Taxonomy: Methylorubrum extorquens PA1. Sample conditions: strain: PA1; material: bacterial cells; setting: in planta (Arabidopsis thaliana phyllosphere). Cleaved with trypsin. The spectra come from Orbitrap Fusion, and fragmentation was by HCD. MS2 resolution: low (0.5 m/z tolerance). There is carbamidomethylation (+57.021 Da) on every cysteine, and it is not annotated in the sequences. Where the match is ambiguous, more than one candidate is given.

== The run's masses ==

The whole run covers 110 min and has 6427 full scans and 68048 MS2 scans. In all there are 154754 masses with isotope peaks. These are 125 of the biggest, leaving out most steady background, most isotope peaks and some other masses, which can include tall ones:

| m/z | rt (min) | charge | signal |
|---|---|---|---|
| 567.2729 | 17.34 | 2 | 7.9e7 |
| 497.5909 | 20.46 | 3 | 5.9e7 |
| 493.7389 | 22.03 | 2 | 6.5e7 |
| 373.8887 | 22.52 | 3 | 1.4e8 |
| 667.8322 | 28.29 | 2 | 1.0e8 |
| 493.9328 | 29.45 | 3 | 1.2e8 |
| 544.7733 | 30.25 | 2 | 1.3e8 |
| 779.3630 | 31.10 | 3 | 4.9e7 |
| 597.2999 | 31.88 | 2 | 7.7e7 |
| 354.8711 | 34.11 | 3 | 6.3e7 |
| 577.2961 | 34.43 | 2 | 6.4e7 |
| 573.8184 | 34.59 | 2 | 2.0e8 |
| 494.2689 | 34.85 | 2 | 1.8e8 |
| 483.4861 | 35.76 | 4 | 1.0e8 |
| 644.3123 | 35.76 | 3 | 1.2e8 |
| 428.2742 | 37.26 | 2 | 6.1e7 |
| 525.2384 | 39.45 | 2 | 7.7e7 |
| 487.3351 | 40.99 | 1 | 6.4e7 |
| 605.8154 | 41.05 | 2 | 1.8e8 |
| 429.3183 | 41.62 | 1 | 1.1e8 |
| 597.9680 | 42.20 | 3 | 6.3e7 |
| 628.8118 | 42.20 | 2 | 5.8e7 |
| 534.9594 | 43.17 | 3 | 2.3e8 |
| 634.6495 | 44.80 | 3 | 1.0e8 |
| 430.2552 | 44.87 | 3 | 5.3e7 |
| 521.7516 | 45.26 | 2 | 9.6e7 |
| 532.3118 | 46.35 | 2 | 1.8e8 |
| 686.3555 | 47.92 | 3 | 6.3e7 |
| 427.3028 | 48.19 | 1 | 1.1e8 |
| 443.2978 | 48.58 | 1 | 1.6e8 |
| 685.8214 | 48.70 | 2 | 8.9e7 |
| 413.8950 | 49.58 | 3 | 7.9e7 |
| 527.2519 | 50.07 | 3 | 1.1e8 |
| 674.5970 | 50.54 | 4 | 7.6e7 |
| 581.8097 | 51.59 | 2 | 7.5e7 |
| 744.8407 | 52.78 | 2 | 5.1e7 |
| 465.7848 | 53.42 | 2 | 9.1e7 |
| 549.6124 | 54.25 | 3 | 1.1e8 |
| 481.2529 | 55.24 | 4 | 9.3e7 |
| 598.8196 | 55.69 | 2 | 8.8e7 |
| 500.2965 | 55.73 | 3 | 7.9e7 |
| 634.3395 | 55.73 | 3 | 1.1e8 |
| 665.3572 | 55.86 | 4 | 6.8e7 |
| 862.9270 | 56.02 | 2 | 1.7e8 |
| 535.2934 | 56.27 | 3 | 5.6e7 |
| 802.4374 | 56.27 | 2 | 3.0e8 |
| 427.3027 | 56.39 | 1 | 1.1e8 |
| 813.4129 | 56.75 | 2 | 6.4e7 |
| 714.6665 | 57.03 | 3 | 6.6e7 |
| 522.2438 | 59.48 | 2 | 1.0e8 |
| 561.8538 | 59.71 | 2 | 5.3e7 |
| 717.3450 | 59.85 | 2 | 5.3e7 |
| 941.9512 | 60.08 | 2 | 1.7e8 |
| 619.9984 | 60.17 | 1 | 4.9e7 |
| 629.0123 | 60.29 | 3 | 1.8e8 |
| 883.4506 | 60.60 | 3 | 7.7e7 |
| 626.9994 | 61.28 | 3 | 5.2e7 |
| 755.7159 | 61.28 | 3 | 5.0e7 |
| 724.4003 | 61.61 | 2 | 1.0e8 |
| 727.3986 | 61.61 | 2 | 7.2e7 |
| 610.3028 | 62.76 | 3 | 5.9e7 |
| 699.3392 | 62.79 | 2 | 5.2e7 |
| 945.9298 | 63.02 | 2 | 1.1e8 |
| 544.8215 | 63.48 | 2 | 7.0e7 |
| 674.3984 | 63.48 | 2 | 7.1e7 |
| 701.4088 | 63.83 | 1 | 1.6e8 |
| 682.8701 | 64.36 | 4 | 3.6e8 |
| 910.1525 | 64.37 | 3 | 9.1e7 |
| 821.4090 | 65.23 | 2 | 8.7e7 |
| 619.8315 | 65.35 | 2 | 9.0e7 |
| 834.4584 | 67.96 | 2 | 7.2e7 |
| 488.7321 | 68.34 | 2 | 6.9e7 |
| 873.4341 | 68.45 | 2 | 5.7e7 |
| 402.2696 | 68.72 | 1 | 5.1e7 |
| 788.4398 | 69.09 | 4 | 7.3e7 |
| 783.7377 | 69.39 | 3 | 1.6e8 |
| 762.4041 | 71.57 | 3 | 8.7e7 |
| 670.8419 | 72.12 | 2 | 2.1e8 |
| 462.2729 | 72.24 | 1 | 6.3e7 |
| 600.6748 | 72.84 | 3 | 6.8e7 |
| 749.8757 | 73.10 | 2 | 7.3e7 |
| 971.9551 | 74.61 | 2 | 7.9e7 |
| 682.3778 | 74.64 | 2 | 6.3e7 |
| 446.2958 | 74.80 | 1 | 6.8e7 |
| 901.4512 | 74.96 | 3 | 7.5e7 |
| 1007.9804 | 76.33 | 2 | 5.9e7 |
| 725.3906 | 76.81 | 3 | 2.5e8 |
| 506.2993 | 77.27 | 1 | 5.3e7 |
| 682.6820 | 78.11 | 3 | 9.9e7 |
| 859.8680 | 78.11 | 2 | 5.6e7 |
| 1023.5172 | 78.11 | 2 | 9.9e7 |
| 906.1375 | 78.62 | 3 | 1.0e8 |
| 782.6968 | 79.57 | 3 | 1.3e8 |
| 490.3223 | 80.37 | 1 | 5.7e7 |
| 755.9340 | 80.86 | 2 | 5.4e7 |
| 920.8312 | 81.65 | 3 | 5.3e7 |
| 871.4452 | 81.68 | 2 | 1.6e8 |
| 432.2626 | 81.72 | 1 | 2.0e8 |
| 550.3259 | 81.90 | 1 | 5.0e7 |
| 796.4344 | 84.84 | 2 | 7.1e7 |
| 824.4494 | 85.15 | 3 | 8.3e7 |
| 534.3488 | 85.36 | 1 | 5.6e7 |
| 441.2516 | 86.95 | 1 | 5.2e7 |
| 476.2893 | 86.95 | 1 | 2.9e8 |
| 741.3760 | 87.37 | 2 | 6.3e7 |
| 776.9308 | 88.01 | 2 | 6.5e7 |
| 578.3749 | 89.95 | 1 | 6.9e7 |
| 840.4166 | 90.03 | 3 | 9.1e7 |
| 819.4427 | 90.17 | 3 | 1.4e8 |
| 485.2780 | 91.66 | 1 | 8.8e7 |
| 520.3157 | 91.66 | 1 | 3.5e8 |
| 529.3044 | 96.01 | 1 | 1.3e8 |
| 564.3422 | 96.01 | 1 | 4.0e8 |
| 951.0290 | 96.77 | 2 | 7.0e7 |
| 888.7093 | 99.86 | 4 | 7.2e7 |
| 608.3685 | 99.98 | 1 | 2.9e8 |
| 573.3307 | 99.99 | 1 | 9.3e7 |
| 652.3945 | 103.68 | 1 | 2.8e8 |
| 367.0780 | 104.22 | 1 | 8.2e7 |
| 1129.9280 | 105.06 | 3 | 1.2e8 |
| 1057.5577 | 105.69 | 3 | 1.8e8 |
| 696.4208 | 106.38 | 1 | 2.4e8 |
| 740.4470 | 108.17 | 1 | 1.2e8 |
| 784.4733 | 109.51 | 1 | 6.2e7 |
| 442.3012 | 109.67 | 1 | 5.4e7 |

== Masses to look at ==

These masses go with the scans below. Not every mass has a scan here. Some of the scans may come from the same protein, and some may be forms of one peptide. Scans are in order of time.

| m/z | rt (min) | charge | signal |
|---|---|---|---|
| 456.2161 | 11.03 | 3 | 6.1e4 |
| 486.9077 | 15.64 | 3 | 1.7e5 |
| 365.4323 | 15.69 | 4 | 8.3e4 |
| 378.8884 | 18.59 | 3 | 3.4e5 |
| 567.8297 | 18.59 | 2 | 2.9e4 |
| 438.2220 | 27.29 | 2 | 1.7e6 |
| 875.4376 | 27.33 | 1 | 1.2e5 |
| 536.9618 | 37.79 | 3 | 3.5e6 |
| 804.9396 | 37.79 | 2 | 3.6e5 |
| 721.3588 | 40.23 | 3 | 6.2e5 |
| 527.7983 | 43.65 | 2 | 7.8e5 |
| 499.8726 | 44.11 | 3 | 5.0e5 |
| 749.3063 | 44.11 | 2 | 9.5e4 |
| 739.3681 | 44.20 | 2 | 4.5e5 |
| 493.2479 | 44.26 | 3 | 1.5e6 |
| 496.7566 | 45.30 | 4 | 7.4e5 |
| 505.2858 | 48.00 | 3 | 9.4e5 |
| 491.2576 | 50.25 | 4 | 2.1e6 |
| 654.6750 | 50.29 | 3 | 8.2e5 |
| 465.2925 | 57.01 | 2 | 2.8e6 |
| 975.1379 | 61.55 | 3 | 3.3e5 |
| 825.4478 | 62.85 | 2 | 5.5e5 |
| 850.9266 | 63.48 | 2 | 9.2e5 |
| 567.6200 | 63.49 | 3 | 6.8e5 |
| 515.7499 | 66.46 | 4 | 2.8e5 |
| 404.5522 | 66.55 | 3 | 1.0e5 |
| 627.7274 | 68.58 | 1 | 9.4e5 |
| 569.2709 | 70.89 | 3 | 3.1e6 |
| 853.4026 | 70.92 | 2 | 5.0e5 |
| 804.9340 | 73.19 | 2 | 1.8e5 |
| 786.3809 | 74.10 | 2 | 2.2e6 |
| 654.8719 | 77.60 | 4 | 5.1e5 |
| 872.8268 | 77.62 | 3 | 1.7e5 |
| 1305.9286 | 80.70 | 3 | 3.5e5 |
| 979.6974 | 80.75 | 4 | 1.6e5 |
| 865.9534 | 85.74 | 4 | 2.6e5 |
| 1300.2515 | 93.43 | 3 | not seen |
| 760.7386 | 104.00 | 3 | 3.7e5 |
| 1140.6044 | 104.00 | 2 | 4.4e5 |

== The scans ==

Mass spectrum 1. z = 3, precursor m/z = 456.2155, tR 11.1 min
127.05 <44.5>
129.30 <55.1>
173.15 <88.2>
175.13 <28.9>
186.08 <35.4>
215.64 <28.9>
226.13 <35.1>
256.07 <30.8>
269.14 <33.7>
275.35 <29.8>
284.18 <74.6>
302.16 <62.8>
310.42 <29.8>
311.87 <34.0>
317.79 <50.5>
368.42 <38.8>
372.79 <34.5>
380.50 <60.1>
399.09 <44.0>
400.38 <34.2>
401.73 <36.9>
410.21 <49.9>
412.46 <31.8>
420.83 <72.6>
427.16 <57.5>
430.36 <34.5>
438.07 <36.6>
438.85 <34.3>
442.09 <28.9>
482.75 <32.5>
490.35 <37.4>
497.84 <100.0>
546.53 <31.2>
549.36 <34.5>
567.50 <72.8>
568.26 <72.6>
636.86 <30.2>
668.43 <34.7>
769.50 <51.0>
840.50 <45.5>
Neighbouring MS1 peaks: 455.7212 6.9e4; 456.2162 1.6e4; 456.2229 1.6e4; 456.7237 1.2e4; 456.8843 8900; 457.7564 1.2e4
Assignment: GDEAPGATTPASHR
Probability correct: 0.99
Source protein: Ubiquinol oxidase polypeptide II (cyoA, A0A2N9AK02, Methylorubrum extorquens)
Annotated peaks:
ion	m/z
b(2)	173.15
y(1)	175.13
b(3)-H2O or y(5)++	284.18
b(3)	302.16
y(12)+++ or y(3)	399.09
y(8)++	420.83
y(10)++	497.84
y(5)	567.50
y(6)	668.43
y(7)	769.50
y(8)	840.50

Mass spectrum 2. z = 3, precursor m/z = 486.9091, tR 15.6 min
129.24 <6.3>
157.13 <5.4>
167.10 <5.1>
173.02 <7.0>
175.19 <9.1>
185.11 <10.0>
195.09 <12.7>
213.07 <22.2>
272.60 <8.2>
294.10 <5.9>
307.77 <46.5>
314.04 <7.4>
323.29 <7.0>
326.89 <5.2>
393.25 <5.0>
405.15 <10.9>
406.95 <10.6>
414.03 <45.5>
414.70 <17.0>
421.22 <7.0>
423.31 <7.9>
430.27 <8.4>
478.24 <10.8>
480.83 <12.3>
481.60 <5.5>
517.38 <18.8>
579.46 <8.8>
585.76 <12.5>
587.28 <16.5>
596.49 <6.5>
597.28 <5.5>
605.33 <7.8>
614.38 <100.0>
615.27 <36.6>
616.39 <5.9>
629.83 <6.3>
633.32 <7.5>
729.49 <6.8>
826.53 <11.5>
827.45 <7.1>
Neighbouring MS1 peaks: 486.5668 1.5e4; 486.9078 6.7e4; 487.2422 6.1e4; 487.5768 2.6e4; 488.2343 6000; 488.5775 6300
Assignment: EATHGHPDPSAAIR
Probability correct: 0.99
Source protein: Glucokinase (KEC54_25330, A0AAX3WE28, Methylorubrum extorquens)
Annotated peaks:
ion	m/z
y(1)-H2O	157.13
y(1)	175.19
y(6)++	307.77
y(8)++	414.03
b(4)-H2O	421.22
b(8)++	423.31
y(4)	430.27
b(5)-H2O	478.24
y(5)	517.38
y(11)++	579.46
y(6)-H2O	596.49
a(6)	605.33
y(6)	614.38
y(6) 13C	615.27
y(12)++	629.83
b(6)	633.32
y(7)	729.49
y(8)	826.53

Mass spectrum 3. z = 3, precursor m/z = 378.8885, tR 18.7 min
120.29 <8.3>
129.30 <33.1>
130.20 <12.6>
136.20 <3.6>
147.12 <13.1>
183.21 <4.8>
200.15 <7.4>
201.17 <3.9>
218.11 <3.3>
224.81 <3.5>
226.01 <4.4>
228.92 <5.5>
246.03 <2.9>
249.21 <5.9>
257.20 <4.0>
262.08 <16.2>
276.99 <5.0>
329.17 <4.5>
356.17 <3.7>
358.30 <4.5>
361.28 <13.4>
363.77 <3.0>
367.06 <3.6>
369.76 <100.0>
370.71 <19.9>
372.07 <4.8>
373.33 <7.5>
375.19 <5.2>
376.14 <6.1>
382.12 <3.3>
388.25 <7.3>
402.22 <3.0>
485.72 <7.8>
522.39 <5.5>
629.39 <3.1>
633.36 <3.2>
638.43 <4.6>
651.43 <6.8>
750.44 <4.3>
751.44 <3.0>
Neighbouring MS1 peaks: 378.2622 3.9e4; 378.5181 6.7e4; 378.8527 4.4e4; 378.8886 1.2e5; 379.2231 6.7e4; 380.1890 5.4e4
Assignment: KGAKVEFLDK
Probability correct: 0.99
Source protein: Putative L,D-transpeptidase catalytic domain (YkuD) (TK0001_6043, A0A2N9AZ53, Methylorubrum extorquens)
Annotated peaks:
ion	m/z
b(3)++	129.30
y(1)	147.12
b(3)	257.20
y(2)	262.08
y(3)	375.19
y(4)	522.39
y(5)	651.43
y(6)	750.44

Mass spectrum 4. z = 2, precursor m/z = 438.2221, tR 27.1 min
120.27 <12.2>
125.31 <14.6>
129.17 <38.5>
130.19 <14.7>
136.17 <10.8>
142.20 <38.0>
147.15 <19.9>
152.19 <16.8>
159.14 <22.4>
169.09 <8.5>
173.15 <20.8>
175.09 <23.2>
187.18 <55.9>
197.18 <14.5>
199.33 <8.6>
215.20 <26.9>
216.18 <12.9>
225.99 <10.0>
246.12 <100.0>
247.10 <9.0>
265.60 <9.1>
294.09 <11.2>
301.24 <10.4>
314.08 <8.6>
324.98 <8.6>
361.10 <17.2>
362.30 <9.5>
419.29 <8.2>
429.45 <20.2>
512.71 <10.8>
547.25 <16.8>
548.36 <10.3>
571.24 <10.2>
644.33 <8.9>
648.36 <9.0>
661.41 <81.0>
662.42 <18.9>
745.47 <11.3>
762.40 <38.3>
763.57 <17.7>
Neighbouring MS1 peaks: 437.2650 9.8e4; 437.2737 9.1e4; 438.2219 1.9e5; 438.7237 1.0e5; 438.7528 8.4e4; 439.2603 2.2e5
Assignment: LTNWDAR
Probability correct: 0.99
Source protein: Putative L,D-transpeptidase catalytic domain (YkuD) (TK0001_6043, A0A2N9AZ53, Methylorubrum extorquens)
Annotated peaks:
ion	m/z
imm(W)	159.14
y(1)	175.09
a(2)	187.18
b(2)-H2O	197.18
b(2)	215.20
y(2)	246.12
a(3)	301.24
y(3)	361.10
precursor-H2O++	429.45
y(4)	547.25
y(5)	661.41
y(5) 13C	662.42
y(6)	762.40
y(6) 13C	763.57

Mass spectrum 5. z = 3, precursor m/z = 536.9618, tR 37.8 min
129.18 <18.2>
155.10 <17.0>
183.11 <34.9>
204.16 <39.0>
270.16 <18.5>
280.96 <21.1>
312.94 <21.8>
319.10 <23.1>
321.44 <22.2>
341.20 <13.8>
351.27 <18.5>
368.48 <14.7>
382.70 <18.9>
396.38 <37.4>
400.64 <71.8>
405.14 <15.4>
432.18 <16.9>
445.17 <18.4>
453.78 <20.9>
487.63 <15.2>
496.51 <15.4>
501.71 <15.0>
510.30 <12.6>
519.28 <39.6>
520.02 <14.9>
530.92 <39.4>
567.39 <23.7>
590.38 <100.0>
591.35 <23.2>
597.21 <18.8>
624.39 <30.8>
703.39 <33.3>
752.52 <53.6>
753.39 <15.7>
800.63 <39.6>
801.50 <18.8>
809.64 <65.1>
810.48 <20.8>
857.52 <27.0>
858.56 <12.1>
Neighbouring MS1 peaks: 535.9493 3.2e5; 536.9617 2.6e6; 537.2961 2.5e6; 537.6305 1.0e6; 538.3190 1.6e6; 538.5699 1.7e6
Assignment: LREPAGQGPIASIDGK
Probability correct: 0.99
Source protein: NADH-quinone oxidoreductase subunit D (nuoD, A9W1N0, Methylorubrum extorquens)
Annotated peaks:
ion	m/z
y(1)-H2O	129.18
y(2)	204.16
b(2)	270.16
b(6)++	312.94
y(3)	319.10
b(8)-H2O++	396.38
y(8)++	400.64
b(8)++	405.14
y(4)	432.18
b(9)++	453.78
b(10)++	510.30
y(5)	519.28
precursor-H2O+++	530.92
b(5)	567.39
y(6)	590.38
y(6) 13C	591.35
b(6)	624.39
y(7) or b(14)++	703.39
b(7)	752.52
b(7) 13C	753.39
y(8)	800.63
y(8) 13C	801.50
y(9)	857.52
y(9) 13C	858.56

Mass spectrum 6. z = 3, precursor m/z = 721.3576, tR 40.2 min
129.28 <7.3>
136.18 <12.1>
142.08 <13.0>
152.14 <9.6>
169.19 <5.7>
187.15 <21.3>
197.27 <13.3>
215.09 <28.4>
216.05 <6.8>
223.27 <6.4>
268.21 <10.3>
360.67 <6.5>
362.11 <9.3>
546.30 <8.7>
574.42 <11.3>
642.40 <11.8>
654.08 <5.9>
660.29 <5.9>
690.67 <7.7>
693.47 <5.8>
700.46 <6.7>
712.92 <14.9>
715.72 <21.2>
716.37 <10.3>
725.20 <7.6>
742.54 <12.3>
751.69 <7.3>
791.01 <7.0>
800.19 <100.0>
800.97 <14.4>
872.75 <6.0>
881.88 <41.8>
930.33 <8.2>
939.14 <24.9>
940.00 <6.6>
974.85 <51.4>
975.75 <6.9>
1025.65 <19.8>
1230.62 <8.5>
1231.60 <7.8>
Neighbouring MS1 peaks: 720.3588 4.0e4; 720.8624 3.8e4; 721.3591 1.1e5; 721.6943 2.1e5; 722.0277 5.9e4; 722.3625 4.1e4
Assignment: LTADYPASIGSSEKPAPDGSAK
Probability correct: 0.90
Source protein: Putative L,D-transpeptidase catalytic domain (YkuD) (TK0001_6043, A0A2N9AZ53, Methylorubrum extorquens)
Annotated peaks:
ion	m/z
imm(Y)	136.18
a(2)	187.15
b(2)-H2O	197.27
b(2)	215.09
b(3)-H2O	268.21
y(4)	362.11
b(5)-H2O	546.30
y(6)	574.42
y(8)	742.54
y(16)++	751.69
y(17)-H2O++	791.01
y(17)++	800.19
y(18)++	881.88
y(19)-H2O++ or y(19)-NH3++	930.33
y(19)++	939.14
y(20)++	974.85
y(13)	1230.62
y(13) 13C	1231.60

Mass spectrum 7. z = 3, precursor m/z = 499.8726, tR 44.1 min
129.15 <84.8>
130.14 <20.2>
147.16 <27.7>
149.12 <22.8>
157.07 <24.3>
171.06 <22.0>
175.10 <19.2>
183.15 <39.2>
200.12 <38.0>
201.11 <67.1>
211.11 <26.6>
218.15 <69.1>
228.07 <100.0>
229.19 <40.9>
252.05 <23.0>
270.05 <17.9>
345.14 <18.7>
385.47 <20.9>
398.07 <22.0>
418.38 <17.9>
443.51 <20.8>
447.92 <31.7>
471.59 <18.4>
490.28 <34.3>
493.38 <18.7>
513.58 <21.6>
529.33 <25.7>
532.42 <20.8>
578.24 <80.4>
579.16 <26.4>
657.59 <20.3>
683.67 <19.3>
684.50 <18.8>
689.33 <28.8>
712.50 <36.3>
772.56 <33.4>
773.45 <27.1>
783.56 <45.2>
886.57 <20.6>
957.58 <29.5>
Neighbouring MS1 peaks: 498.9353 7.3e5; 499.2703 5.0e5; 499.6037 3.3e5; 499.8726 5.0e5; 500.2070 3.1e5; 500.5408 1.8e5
Assignment: MCMHEMMTIDAK
Probability correct: 0.90
Source protein: Ubiquinol oxidase polypeptide II (cyoA, A0A2N9AK02, Methylorubrum extorquens)
Annotated peaks:
ion	m/z
y(1)-H2O	129.15
y(1)	147.16
y(2)-H2O	200.12
y(2)	218.15
b(5)++	345.14
y(5)-H2O or y(9)-H2O++	529.33
y(11)++	683.67
b(5)	689.33

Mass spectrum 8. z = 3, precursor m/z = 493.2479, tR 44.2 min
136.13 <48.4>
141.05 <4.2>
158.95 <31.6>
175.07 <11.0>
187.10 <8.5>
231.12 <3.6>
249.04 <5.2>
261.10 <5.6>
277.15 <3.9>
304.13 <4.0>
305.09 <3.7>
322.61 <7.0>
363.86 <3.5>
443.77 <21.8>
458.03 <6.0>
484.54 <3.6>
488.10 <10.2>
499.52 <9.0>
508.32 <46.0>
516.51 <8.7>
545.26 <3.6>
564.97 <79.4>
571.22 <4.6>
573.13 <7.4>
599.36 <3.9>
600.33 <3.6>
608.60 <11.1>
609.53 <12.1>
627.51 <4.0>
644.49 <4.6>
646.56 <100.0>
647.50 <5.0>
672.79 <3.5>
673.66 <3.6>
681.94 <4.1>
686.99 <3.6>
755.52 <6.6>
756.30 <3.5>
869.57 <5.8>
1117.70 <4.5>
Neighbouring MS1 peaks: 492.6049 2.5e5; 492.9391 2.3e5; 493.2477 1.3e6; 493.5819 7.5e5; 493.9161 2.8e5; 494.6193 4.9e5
Assignment: DAYLELERPSER
Probability correct: 0.99
Source protein: Ubiquinol oxidase polypeptide II (cyoA, A0A2N9AK02, Methylorubrum extorquens)
Annotated peaks:
ion	m/z
imm(Y)	136.13
a(2)	158.95
y(1)	175.07
b(2)	187.10
y(2)	304.13
y(5)++	322.61
y(7)++	443.77
y(4)	488.10
y(8)-H2O++	499.52
y(8)++	508.32
y(9)++	564.97
y(5)	644.49
y(10)++	646.56
y(11)-H2O++	672.79
y(11)++	681.94

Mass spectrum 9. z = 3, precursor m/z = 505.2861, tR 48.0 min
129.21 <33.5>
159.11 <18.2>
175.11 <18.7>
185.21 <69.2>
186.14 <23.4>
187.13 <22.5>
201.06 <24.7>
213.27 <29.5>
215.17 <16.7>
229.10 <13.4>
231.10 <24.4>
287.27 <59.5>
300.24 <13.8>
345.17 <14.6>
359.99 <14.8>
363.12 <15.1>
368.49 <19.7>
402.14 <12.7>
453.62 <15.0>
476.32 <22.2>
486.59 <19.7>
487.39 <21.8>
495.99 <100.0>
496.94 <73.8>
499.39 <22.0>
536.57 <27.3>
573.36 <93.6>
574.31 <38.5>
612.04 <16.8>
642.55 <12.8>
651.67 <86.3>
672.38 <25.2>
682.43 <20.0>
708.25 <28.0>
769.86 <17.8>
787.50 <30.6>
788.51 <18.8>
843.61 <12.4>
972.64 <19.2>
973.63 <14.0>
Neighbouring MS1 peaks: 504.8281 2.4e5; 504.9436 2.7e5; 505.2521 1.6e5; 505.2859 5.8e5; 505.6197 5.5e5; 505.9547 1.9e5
Assignment: VLTEVGKDVPMVAR
Probability correct: 0.99
Source protein: catalase (BK022_03485, A0A1S1P8Z5, Methylorubrum extorquens)
Annotated peaks:
ion	m/z
y(1)	175.11
a(2)	185.21
b(2)	213.27
y(5)++	287.27
y(3)	345.17
y(4)	476.32
precursor-H2O+++	499.39
y(10)++	536.57
y(5)	573.36
y(5) 13C	574.31
y(12)-H2O++	642.55
y(12)++	651.67
y(6)	672.38
y(13)++	708.25
y(7)	787.50
y(7) 13C	788.51
y(9)	972.64
y(9) 13C	973.63

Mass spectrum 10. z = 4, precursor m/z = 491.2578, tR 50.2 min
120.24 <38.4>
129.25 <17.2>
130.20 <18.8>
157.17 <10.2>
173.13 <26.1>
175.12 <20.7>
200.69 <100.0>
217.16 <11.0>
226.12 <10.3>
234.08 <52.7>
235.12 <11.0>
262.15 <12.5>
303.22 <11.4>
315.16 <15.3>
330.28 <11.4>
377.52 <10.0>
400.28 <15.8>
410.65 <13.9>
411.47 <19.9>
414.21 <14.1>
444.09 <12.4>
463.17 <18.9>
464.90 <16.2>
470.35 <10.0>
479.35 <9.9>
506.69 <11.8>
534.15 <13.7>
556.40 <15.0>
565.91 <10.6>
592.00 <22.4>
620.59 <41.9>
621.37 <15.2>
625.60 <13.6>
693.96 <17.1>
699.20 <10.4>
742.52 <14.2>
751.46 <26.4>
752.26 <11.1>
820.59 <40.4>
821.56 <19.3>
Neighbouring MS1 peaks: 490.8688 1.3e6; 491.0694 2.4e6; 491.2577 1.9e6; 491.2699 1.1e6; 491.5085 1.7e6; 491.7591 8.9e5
Assignment: NFSINFGPQHPAAHGVLR
Probability correct: 0.99
Source protein: NADH-quinone oxidoreductase subunit D (nuoD, A9W1N0, Methylorubrum extorquens)
Annotated peaks:
ion	m/z
imm(F)	120.24
y(1)-H2O	157.17
y(1)	175.12
a(2)	234.08
b(2)	262.15
y(4) or b(4)-H2O	444.09
y(13)+++	463.17
y(9)++	479.35
y(11)++	592.00
y(12)++ or b(11)++	620.59
y(13)++	693.96
y(8)	820.59
y(8) 13C	821.56

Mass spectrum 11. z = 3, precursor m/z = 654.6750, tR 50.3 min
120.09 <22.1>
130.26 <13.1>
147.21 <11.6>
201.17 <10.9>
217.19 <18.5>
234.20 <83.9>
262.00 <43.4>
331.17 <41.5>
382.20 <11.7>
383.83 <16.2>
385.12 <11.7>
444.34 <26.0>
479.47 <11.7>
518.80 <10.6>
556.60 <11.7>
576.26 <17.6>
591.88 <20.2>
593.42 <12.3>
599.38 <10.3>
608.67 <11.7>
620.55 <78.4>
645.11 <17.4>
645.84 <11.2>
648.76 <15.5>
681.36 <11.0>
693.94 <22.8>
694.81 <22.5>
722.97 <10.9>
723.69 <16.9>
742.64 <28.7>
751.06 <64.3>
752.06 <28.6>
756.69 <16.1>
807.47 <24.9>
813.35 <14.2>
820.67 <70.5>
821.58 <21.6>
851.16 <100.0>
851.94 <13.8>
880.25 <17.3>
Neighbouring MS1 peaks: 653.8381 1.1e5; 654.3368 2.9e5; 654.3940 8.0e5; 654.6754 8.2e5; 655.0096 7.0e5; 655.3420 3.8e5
Same neutral mass as scan 10, in a different charge state and at about the same time. Recurring here: scan 10's b(2), y(8), y(9)++, y(11)++ and y(13)++.
Assignment: NFSINFGPQHPAAHGVLR
Probability correct: 0.99
Source protein: NADH-quinone oxidoreductase subunit D (nuoD, A9W1N0, Methylorubrum extorquens)
Annotated peaks:
ion	m/z
imm(F)	120.09
a(2)	234.20
b(2)	262.00
b(3)-H2O	331.17
y(4) or b(4)-H2O	444.34
y(9)++	479.47
b(5)	576.26
y(11)++	591.88
y(12)++ or b(11)++	620.55
y(13)++	693.94
y(7) or b(6)	723.69
y(14)++	751.06
y(15)++	807.47
y(8)	820.67
y(8) 13C	821.58
y(16)++	851.16

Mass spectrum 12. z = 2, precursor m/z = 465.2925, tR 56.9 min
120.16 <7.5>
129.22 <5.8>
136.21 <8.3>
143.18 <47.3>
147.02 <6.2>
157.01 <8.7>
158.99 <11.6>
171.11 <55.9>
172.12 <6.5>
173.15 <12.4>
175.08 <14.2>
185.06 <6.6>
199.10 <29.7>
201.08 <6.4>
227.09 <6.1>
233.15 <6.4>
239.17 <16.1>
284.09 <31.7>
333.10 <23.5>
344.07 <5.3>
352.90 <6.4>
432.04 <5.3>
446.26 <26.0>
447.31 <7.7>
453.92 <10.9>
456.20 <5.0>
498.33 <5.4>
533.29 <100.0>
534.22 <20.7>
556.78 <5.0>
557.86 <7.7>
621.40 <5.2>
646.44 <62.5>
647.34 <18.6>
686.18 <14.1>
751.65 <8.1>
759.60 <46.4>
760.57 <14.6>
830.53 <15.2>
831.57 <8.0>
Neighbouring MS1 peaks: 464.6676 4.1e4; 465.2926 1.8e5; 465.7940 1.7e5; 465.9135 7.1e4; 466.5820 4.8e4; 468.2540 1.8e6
Assignment: VALLSLGTR
Probability correct: 0.99
Source protein: 1-deoxy-D-xylulose-5-phosphate synthase (dxs, B7KQR1, Methylorubrum extorquens)
Annotated peaks:
ion	m/z
a(2)	143.18
y(1)-H2O	157.01
b(2)	171.11
y(1)	175.08
b(3)	284.09
y(3)	333.10
y(4)	446.26
y(4) 13C	447.31
y(5)	533.29
y(5) 13C	534.22
y(6)	646.44
y(6) 13C	647.34
y(7)	759.60
y(7) 13C	760.57
y(8)	830.53
y(8) 13C	831.57

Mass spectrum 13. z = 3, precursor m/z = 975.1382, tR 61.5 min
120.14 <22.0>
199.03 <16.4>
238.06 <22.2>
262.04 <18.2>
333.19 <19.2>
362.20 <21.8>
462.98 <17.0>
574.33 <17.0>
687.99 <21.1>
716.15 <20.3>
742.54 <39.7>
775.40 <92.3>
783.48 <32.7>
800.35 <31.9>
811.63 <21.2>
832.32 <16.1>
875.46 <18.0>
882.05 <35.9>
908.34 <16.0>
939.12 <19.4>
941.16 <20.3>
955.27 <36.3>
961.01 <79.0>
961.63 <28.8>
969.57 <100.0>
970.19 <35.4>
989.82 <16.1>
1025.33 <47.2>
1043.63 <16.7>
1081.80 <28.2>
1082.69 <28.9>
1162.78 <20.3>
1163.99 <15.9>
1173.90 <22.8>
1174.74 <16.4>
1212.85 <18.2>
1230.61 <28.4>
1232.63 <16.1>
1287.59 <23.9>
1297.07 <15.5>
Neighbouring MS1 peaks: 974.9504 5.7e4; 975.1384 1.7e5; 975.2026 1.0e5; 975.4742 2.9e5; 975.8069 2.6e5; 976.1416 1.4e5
Assignment: [Carbamyl]-AFAEDGKLTADYPASIGSSEKPAPDGSAK
Probability correct: 0.25
Source protein: Putative L,D-transpeptidase catalytic domain (YkuD) (TK0001_6043, A0A2N9AZ53, Methylorubrum extorquens), if the peptide is right
Annotated peaks:
ion	m/z
imm(F)	120.14
b(2)	262.04
b(3)	333.19
y(4)	362.20
y(6)	574.33
y(15)++	716.15
y(8)	742.54
y(24)+++	783.48
y(17)++	800.35
b(8)	875.46
y(19)++	939.12
precursor-H2O+++	969.57
y(21)++	1025.33
y(22)++	1081.80
b(21)-H2O++	1082.69
b(11)	1162.78
y(12)	1173.90
y(12) 13C	1174.74
y(13)-H2O	1212.85
y(13)	1230.61

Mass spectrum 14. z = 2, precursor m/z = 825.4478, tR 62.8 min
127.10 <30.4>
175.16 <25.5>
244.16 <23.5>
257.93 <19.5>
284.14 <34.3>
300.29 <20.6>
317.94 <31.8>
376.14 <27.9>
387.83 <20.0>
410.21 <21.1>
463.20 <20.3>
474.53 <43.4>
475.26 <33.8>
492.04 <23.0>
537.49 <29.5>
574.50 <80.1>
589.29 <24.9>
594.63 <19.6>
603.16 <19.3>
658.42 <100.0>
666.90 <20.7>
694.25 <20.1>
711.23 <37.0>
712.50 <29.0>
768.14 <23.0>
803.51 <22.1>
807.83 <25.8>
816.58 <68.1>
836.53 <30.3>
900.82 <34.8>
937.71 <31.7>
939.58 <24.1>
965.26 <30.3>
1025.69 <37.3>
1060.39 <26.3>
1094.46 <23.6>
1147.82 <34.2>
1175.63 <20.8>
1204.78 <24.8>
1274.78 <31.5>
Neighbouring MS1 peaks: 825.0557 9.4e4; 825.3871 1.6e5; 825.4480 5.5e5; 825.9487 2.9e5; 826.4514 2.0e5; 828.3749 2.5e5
Assignment: DSDQGPILLHVVTQK
Probability correct: 0.99
Source protein: 1-deoxy-D-xylulose-5-phosphate synthase (dxs, B7KQR1, Methylorubrum extorquens)
Annotated peaks:
ion	m/z
a(2)	175.16
b(3)-H2O	300.29
b(3)	317.94
y(3)	376.14
y(4)	475.26
y(5)	574.50
y(11)++	603.16
y(12)++	666.90
y(6)	711.23
y(14)++	768.14
precursor-H2O++	816.58
y(8)	937.71
b(9)	939.58
y(10)	1147.82
b(11)	1175.63
y(11)	1204.78
b(12)	1274.78

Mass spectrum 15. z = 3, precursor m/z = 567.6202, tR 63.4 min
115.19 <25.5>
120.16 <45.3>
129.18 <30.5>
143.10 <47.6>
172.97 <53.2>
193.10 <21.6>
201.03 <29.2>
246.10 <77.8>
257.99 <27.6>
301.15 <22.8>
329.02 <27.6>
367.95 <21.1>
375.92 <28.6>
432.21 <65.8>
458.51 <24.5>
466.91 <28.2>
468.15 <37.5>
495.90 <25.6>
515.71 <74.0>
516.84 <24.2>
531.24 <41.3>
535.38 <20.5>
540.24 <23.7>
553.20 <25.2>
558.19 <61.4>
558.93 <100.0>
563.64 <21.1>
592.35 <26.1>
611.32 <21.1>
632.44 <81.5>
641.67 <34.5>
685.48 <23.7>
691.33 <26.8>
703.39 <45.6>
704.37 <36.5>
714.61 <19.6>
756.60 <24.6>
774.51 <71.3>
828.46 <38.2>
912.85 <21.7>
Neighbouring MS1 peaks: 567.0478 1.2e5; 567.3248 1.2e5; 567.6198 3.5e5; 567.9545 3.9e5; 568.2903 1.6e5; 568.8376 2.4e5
Assignment: AADALEAEGVAATVADAR
Probability correct: 0.99
Source protein: 1-deoxy-D-xylulose-5-phosphate synthase (dxs, B7KQR1, Methylorubrum extorquens)
Annotated peaks:
ion	m/z
a(2)	115.19
b(2)	143.10
y(2)	246.10
b(3)	257.99
a(4)	301.15
b(4)	329.02
y(4)	432.21
y(5)	531.24
b(12)++	535.38
b(6)-H2O	553.20
y(6)	632.44
y(7)-H2O	685.48
y(7)	703.39
y(8)	774.51
b(9)	828.46

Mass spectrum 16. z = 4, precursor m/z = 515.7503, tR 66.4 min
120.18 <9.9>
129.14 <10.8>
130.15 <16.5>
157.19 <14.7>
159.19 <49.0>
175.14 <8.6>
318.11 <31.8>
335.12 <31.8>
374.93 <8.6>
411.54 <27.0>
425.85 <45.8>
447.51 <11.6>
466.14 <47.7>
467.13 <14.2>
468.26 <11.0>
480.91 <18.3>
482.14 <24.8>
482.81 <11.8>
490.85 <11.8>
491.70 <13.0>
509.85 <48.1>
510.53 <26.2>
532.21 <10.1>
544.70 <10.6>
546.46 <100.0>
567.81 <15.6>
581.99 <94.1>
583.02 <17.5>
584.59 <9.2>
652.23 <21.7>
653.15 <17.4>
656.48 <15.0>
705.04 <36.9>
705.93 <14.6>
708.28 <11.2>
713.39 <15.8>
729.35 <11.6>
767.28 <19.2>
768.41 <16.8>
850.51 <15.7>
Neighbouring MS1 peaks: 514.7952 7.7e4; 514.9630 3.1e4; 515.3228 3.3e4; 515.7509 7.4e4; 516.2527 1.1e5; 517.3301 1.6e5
Assignment: IRAPGFAHLQAMDWMCR
Probability correct: 0.99
Source protein: NADH-quinone oxidoreductase subunit D (nuoD, A9W1N0, Methylorubrum extorquens)
Annotated peaks:
ion	m/z
imm(F)	120.18
y(1)-H2O	157.19
imm(W)	159.19
y(1)	175.14
y(2)	335.12
b(8)++	425.85
y(3)	466.14
y(3) 13C	467.13
b(9)++	482.14
b(10)++	546.46
b(11)++	581.99
y(4)	652.23
b(13)++	705.04
b(7)	713.39
y(5)	767.28
b(8)	850.51

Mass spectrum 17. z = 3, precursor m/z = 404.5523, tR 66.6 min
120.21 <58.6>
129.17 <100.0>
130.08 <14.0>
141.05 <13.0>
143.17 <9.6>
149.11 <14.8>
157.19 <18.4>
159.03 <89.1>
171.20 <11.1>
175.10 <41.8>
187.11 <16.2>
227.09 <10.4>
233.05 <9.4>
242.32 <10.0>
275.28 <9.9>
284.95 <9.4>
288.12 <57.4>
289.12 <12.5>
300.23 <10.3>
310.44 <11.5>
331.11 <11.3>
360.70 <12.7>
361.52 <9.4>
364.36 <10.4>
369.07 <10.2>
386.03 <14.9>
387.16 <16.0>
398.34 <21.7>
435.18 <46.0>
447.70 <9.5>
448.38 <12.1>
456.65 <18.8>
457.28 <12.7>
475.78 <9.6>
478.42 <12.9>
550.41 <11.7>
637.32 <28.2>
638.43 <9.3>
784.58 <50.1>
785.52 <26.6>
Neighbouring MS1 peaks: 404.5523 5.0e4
Assignment: DAIKFSDFIR
Probability correct: 0.99
Source protein: catalase (BK022_03485, A0A1S1P8Z5, Methylorubrum extorquens)
Annotated peaks:
ion	m/z
imm(F)	120.21
y(1)-H2O	157.19
a(2)	159.03
y(1)	175.10
b(2)	187.11
y(2) or b(5)++	288.12
b(3)	300.23
y(3)	435.18
y(7)++	456.65
y(4)	550.41
y(5)	637.32
y(5) 13C	638.43
y(6)	784.58
y(6) 13C	785.52

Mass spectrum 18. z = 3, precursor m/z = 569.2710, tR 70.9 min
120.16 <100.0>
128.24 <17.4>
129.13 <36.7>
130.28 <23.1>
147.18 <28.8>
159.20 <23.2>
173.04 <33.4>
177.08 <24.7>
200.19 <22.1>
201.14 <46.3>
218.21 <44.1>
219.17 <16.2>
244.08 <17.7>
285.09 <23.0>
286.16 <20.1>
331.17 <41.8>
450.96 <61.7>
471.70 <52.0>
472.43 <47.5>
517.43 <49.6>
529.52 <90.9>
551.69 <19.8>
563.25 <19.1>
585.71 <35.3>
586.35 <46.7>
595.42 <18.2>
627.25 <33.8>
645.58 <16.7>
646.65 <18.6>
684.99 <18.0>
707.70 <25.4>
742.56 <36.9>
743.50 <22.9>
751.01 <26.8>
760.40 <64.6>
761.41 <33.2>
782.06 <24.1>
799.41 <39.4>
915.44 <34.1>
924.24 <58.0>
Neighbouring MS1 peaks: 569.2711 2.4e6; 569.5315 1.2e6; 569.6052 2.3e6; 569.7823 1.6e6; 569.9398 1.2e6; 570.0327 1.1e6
Assignment: FHGLDGDGFDQWIAK
Probability correct: 0.99
Source protein: Ubiquinol oxidase polypeptide II (cyoA, A0A2N9AK02, Methylorubrum extorquens)
Annotated peaks:
ion	m/z
imm(F)	120.16
y(1)-H2O	129.13
y(1)	147.18
imm(W)	159.20
y(2)-H2O	200.19
y(2)	218.21
b(2)	285.09
y(3)	331.17
y(4)	517.43
b(11)++	595.42
b(6)	627.25
y(5)	645.58
y(6)	760.40
y(6) 13C	761.41
b(8)	799.41

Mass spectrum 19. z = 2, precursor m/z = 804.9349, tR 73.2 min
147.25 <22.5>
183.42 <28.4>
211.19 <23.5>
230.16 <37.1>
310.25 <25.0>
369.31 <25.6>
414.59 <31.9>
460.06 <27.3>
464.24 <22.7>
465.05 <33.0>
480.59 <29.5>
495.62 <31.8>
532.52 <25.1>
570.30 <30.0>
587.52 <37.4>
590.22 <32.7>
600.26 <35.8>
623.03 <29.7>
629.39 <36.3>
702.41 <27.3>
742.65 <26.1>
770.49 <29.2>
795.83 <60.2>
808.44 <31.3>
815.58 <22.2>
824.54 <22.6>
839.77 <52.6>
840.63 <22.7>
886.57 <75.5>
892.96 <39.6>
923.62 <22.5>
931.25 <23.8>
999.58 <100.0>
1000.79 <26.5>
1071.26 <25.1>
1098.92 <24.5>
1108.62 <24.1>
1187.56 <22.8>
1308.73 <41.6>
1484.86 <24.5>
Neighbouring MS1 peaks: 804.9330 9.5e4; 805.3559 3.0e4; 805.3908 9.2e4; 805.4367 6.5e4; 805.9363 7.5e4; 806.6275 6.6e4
Assignment: DNAPLVIAIDGPAASGK
Probability correct: 0.99
Source protein: Cytidylate kinase (cmk, A0AAX3WPA6, Methylorubrum extorquens)
Annotated peaks:
ion	m/z
y(1)	147.25
b(2)	230.16
y(7)-NH3	570.30
y(7)	587.52
y(8)	702.41
precursor-H2O++	795.83
y(9)	815.58
y(10)	886.57
y(11)	999.58
y(14)	1308.73

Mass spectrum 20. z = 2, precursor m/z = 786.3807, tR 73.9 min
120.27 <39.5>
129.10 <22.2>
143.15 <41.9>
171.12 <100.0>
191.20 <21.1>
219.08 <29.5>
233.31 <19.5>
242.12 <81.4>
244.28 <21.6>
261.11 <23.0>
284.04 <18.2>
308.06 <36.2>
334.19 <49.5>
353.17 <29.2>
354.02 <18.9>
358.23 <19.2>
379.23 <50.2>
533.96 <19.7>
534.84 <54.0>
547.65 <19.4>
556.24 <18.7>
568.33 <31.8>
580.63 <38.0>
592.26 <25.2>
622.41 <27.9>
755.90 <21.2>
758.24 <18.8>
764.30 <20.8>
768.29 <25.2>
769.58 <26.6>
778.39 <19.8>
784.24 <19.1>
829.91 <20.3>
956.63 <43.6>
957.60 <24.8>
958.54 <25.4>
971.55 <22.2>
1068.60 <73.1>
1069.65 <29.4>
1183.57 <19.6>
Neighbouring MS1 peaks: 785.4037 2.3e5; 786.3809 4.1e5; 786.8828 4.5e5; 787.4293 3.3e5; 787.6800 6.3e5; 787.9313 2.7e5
Assignment: AVAFDPWYTYNPK
Probability correct: 0.99
Source protein: Putative L,D-transpeptidase catalytic domain (YkuD) (TK0001_6043, A0A2N9AZ53, Methylorubrum extorquens)
Annotated peaks:
ion	m/z
imm(F)	120.27
y(1)-H2O	129.10
a(2)	143.15
b(2)	171.12
b(3)	242.12
y(2)	244.28
y(3)	358.23
y(8)++	534.84
y(9)++	592.26
y(5)	622.41
y(7)	971.55
y(8)	1068.60
y(8) 13C	1069.65
y(9)	1183.57

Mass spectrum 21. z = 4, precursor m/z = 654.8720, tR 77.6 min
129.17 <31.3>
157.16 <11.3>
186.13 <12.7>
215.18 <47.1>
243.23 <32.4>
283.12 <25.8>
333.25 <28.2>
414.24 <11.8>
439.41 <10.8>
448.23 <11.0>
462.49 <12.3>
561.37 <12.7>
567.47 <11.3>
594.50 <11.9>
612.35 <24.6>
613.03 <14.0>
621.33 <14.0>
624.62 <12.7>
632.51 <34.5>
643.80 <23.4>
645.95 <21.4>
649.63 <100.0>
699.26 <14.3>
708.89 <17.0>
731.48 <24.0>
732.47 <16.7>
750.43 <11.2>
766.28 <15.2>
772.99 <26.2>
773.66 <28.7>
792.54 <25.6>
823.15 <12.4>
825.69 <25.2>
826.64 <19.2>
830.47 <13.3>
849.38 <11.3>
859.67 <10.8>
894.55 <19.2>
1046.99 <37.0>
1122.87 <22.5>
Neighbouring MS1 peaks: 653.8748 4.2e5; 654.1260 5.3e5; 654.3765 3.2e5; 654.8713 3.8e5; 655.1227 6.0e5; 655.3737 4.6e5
Assignment: IEPGKPVAAEVKPLEVEVVALDWK
Probability correct: 0.99
Source protein: Ubiquinol oxidase polypeptide II (cyoA, A0A2N9AK02, Methylorubrum extorquens)
Annotated peaks:
ion	m/z
y(1)-H2O	129.17
a(2)	215.18
b(2)	243.23
y(2)	333.25
y(3)	448.23
y(4)	561.37
y(10)++ or a(6)	594.50
y(5)	632.51
y(12)++	699.26
y(6)	731.48
b(8)	792.54
y(7)	830.47
y(19)++	1046.99

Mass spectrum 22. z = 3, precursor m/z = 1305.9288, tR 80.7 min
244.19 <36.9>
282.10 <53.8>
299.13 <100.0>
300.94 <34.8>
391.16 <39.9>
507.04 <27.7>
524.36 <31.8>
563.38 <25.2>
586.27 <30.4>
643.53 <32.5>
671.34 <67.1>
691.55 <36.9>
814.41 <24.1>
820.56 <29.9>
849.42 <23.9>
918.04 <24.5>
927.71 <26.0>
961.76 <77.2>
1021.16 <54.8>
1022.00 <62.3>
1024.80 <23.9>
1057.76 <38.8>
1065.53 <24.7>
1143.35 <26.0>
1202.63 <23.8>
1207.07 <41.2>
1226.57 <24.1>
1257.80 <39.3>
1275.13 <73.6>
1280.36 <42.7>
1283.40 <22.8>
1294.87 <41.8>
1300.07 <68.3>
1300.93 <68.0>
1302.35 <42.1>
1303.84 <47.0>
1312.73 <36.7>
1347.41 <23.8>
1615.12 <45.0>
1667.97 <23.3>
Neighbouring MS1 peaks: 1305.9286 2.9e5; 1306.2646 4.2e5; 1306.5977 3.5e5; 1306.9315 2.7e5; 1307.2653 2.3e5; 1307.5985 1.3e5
Assignment: QGIQNFSADEADEVAGKDPDYSSADLSTAIEQGDFPK
Probability correct: 0.90
Source protein: catalase (BK022_03485, A0A1S1P8Z5, Methylorubrum extorquens)
Annotated peaks:
ion	m/z
y(2)	244.19
y(5)++ or b(3)-NH3	282.10
b(3)	299.13
y(3)	391.16
y(5)	563.38
b(6)-NH3	671.34
y(6)	691.55
y(7)	820.56
y(19)++	1021.16
precursor-H2O+++	1300.07
y(31)++	1615.12

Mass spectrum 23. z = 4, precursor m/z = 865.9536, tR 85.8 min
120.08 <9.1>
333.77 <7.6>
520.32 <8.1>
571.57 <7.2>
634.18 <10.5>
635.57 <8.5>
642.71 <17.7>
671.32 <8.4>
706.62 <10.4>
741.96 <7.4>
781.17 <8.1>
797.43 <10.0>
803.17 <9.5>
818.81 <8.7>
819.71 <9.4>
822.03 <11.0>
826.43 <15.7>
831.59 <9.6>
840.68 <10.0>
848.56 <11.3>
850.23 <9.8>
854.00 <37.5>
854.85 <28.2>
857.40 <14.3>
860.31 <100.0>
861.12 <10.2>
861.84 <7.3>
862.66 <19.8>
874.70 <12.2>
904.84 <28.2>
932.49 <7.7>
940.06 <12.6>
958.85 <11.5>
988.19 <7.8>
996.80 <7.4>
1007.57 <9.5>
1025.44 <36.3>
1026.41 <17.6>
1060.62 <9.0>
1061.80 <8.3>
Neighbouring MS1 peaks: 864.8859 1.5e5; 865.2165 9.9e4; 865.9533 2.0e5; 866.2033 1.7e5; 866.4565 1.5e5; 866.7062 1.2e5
Assignment: VALVNDYVPVAAGAAGIAPDDLTPIGPSRGDASGPR at M+1
Probability correct: 0.90
Source protein: Glucokinase (KEC54_25330, A0AAX3WE28, Methylorubrum extorquens)
Annotated peaks:
ion	m/z
b(11)++	571.57
y(13)++	634.18
b(13)++	635.57
b(15)++	706.62
y(8)-H2O or y(26)+++	797.43
y(18)++	904.84
y(19)++	940.06
y(20)++	996.80
y(21)++	1025.44
y(22)++	1060.62

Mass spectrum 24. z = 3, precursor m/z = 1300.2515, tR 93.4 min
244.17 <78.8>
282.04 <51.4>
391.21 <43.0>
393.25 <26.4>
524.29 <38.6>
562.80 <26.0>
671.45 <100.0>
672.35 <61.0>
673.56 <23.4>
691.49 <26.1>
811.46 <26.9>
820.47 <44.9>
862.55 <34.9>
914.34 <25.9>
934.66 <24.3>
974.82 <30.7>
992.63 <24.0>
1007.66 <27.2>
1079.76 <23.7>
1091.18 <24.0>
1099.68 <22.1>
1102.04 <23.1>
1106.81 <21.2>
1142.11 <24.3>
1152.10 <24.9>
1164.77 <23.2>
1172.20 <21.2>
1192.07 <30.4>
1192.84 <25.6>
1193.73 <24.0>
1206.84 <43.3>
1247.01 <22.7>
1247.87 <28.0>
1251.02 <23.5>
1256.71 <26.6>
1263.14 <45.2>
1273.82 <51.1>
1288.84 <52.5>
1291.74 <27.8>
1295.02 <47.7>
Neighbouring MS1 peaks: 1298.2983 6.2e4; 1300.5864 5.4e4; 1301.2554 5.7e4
Compared with scan 22, the neutral mass is about 17.03 Da lighter. Recurring here: scan 22's y(2), y(3), y(6) and y(7). Moved by the same mass: scan 22's b(3) to 282.04.
Assignment: [Gln->pyro-Glu]-QGIQNFSADEADEVAGKDPDYSSADLSTAIEQGDFPK
Probability correct: 0.90
Source protein: catalase (BK022_03485, A0A1S1P8Z5, Methylorubrum extorquens)
Annotated peaks:
ion	m/z
y(2)	244.17
b(3)	282.04
y(3)	391.21
b(4)-NH3	393.25
b(5)	524.29
b(6)	671.45
y(6)	691.49
b(8)-H2O	811.46
y(7)	820.47
b(22)-H2O++	1152.10
y(23)++ or y(34)+++	1206.84

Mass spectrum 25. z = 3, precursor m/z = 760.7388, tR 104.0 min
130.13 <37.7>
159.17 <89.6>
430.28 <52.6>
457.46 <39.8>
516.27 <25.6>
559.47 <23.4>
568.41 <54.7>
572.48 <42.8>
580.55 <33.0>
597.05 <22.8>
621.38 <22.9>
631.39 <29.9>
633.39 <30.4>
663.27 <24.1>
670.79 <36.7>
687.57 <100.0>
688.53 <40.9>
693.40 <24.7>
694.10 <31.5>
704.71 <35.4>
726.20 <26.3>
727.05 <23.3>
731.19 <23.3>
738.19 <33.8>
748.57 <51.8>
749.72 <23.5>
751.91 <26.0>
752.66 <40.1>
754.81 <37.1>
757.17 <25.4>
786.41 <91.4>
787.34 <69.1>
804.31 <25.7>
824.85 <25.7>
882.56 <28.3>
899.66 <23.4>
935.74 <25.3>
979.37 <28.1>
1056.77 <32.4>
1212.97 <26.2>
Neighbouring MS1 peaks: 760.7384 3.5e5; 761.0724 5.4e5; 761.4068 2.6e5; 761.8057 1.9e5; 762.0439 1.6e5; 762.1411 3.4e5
Assignment: VDAPAVQLTNADWLVDAAAIAR
Probability correct: 0.90
Source protein: Glucokinase (KEC54_25330, A0AAX3WE28, Methylorubrum extorquens)
Annotated peaks:
ion	m/z
imm(W)	159.17
y(4)	430.28
y(6)	572.48
b(7)-H2O	663.27
y(7)	687.57
y(7) 13C	688.53
y(13)++	693.40
precursor-H2O+++	754.81
y(8)	786.41
y(9)-NH3	882.56
y(9)	899.66

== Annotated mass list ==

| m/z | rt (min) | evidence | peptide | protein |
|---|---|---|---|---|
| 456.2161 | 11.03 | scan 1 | GDEAPGATTPASHR | cyoA |
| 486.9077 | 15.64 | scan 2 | EATHGHPDPSAAIR | Glucokinase (A0AAX3WE28) |
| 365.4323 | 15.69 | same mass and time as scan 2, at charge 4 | EATHGHPDPSAAIR | Glucokinase (A0AAX3WE28) |
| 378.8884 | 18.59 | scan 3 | KGAKVEFLDK | Putative L,D-transpeptidase catalytic domain (YkuD) (A0A2N9AZ53) |
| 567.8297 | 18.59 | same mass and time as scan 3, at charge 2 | KGAKVEFLDK | Putative L,D-transpeptidase catalytic domain (YkuD) (A0A2N9AZ53) |
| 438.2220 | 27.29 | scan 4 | LTNWDAR | Putative L,D-transpeptidase catalytic domain (YkuD) (A0A2N9AZ53) |
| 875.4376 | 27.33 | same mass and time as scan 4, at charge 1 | LTNWDAR | Putative L,D-transpeptidase catalytic domain (YkuD) (A0A2N9AZ53) |
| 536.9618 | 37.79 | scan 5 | LREPAGQGPIASIDGK | nuoD |
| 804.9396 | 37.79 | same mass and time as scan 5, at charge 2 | LREPAGQGPIASIDGK | nuoD |
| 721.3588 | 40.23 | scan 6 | LTADYPASIGSSEKPAPDGSAK | Putative L,D-transpeptidase catalytic domain (YkuD) (A0A2N9AZ53) |
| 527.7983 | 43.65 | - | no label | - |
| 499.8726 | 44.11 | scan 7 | MCMHEMMTIDAK | cyoA |
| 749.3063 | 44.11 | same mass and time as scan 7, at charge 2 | MCMHEMMTIDAK | cyoA |
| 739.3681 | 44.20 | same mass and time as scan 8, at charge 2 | DAYLELERPSER | cyoA |
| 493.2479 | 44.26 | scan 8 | DAYLELERPSER | cyoA |
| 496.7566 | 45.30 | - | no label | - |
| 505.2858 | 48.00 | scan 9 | VLTEVGKDVPMVAR | catalase (A0A1S1P8Z5) |
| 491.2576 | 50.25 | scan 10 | NFSINFGPQHPAAHGVLR | nuoD |
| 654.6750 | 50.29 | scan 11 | NFSINFGPQHPAAHGVLR | nuoD |
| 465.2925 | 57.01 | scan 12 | VALLSLGTR | dxs |
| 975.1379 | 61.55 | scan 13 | [Carbamyl]-AFAEDGKLTADYPASIGSSEKPAPDGSAK (only a guess) | Putative L,D-transpeptidase catalytic domain (YkuD) (A0A2N9AZ53), if the peptide is right |
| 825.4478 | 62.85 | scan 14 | DSDQGPILLHVVTQK | dxs |
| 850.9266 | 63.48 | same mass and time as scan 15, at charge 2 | AADALEAEGVAATVADAR | dxs |
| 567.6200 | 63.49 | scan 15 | AADALEAEGVAATVADAR | dxs |
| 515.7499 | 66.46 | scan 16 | IRAPGFAHLQAMDWMCR | nuoD |
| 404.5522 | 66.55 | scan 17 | DAIKFSDFIR | catalase (A0A1S1P8Z5) |
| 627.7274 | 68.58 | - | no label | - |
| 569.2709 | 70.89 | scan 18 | FHGLDGDGFDQWIAK | cyoA |
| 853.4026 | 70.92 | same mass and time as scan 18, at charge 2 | FHGLDGDGFDQWIAK | cyoA |
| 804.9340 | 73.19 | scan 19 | DNAPLVIAIDGPAASGK | cmk |
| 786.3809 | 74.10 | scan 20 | AVAFDPWYTYNPK | Putative L,D-transpeptidase catalytic domain (YkuD) (A0A2N9AZ53) |
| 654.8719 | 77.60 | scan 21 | IEPGKPVAAEVKPLEVEVVALDWK | cyoA |
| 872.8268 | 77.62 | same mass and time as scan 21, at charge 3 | IEPGKPVAAEVKPLEVEVVALDWK | cyoA |
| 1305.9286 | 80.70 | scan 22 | QGIQNFSADEADEVAGKDPDYSSADLSTAIEQGDFPK | catalase (A0A1S1P8Z5) |
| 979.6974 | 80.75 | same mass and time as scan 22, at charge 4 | QGIQNFSADEADEVAGKDPDYSSADLSTAIEQGDFPK | catalase (A0A1S1P8Z5) |
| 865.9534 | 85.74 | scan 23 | VALVNDYVPVAAGAAGIAPDDLTPIGPSRGDASGPR at M+1 | Glucokinase (A0AAX3WE28) |
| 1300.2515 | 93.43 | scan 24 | [Gln->pyro-Glu]-QGIQNFSADEADEVAGKDPDYSSADLSTAIEQGDFPK | catalase (A0A1S1P8Z5) |
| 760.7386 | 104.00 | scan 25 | VDAPAVQLTNADWLVDAAAIAR | Glucokinase (A0AAX3WE28) |
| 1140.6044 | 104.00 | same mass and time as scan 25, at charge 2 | VDAPAVQLTNADWLVDAAAIAR | Glucokinase (A0AAX3WE28) |

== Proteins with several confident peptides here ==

- Scans 1, 7, 8, 18 and 21: 5 peptides of Ubiquinol oxidase polypeptide II (cyoA, A0A2N9AK02, Methylorubrum extorquens). These scans cover residues 140-163, 248-262, 273-284, 311-322 and 346-359 of its 387 residues.
- Scans 2, 23 and 25: 3 peptides of Glucokinase (KEC54_25330, A0AAX3WE28, Methylorubrum extorquens). These scans cover residues 34-47, 69-90 and 97-132 of its 333 residues.
- Scans 3, 4, 6 and 20: 4 peptides of Putative L,D-transpeptidase catalytic domain (YkuD) (TK0001_6043, A0A2N9AZ53, Methylorubrum extorquens). These scans cover residues 254-275, 278-290, 346-352 and 360-369 of its 369 residues. Scan 13 may belong here too.
- Scans 5, 10, 11 and 16: 3 peptides of NADH-quinone oxidoreductase subunit D (nuoD, A9W1N0, Methylorubrum extorquens). These scans cover residues 8-25, 280-295 and 357-373 of its 396 residues.
- Scans 9, 17, 22 and 24: 3 peptides of catalase (BK022_03485, A0A1S1P8Z5, Methylorubrum extorquens). These scans cover residues 80-93, 138-147 and 221-257 of its 490 residues.
- Scans 12, 14 and 15: 3 peptides of 1-deoxy-D-xylulose-5-phosphate synthase (dxs, B7KQR1, Methylorubrum extorquens). These scans cover residues 282-296, 521-529 and 536-553 of its 658 residues.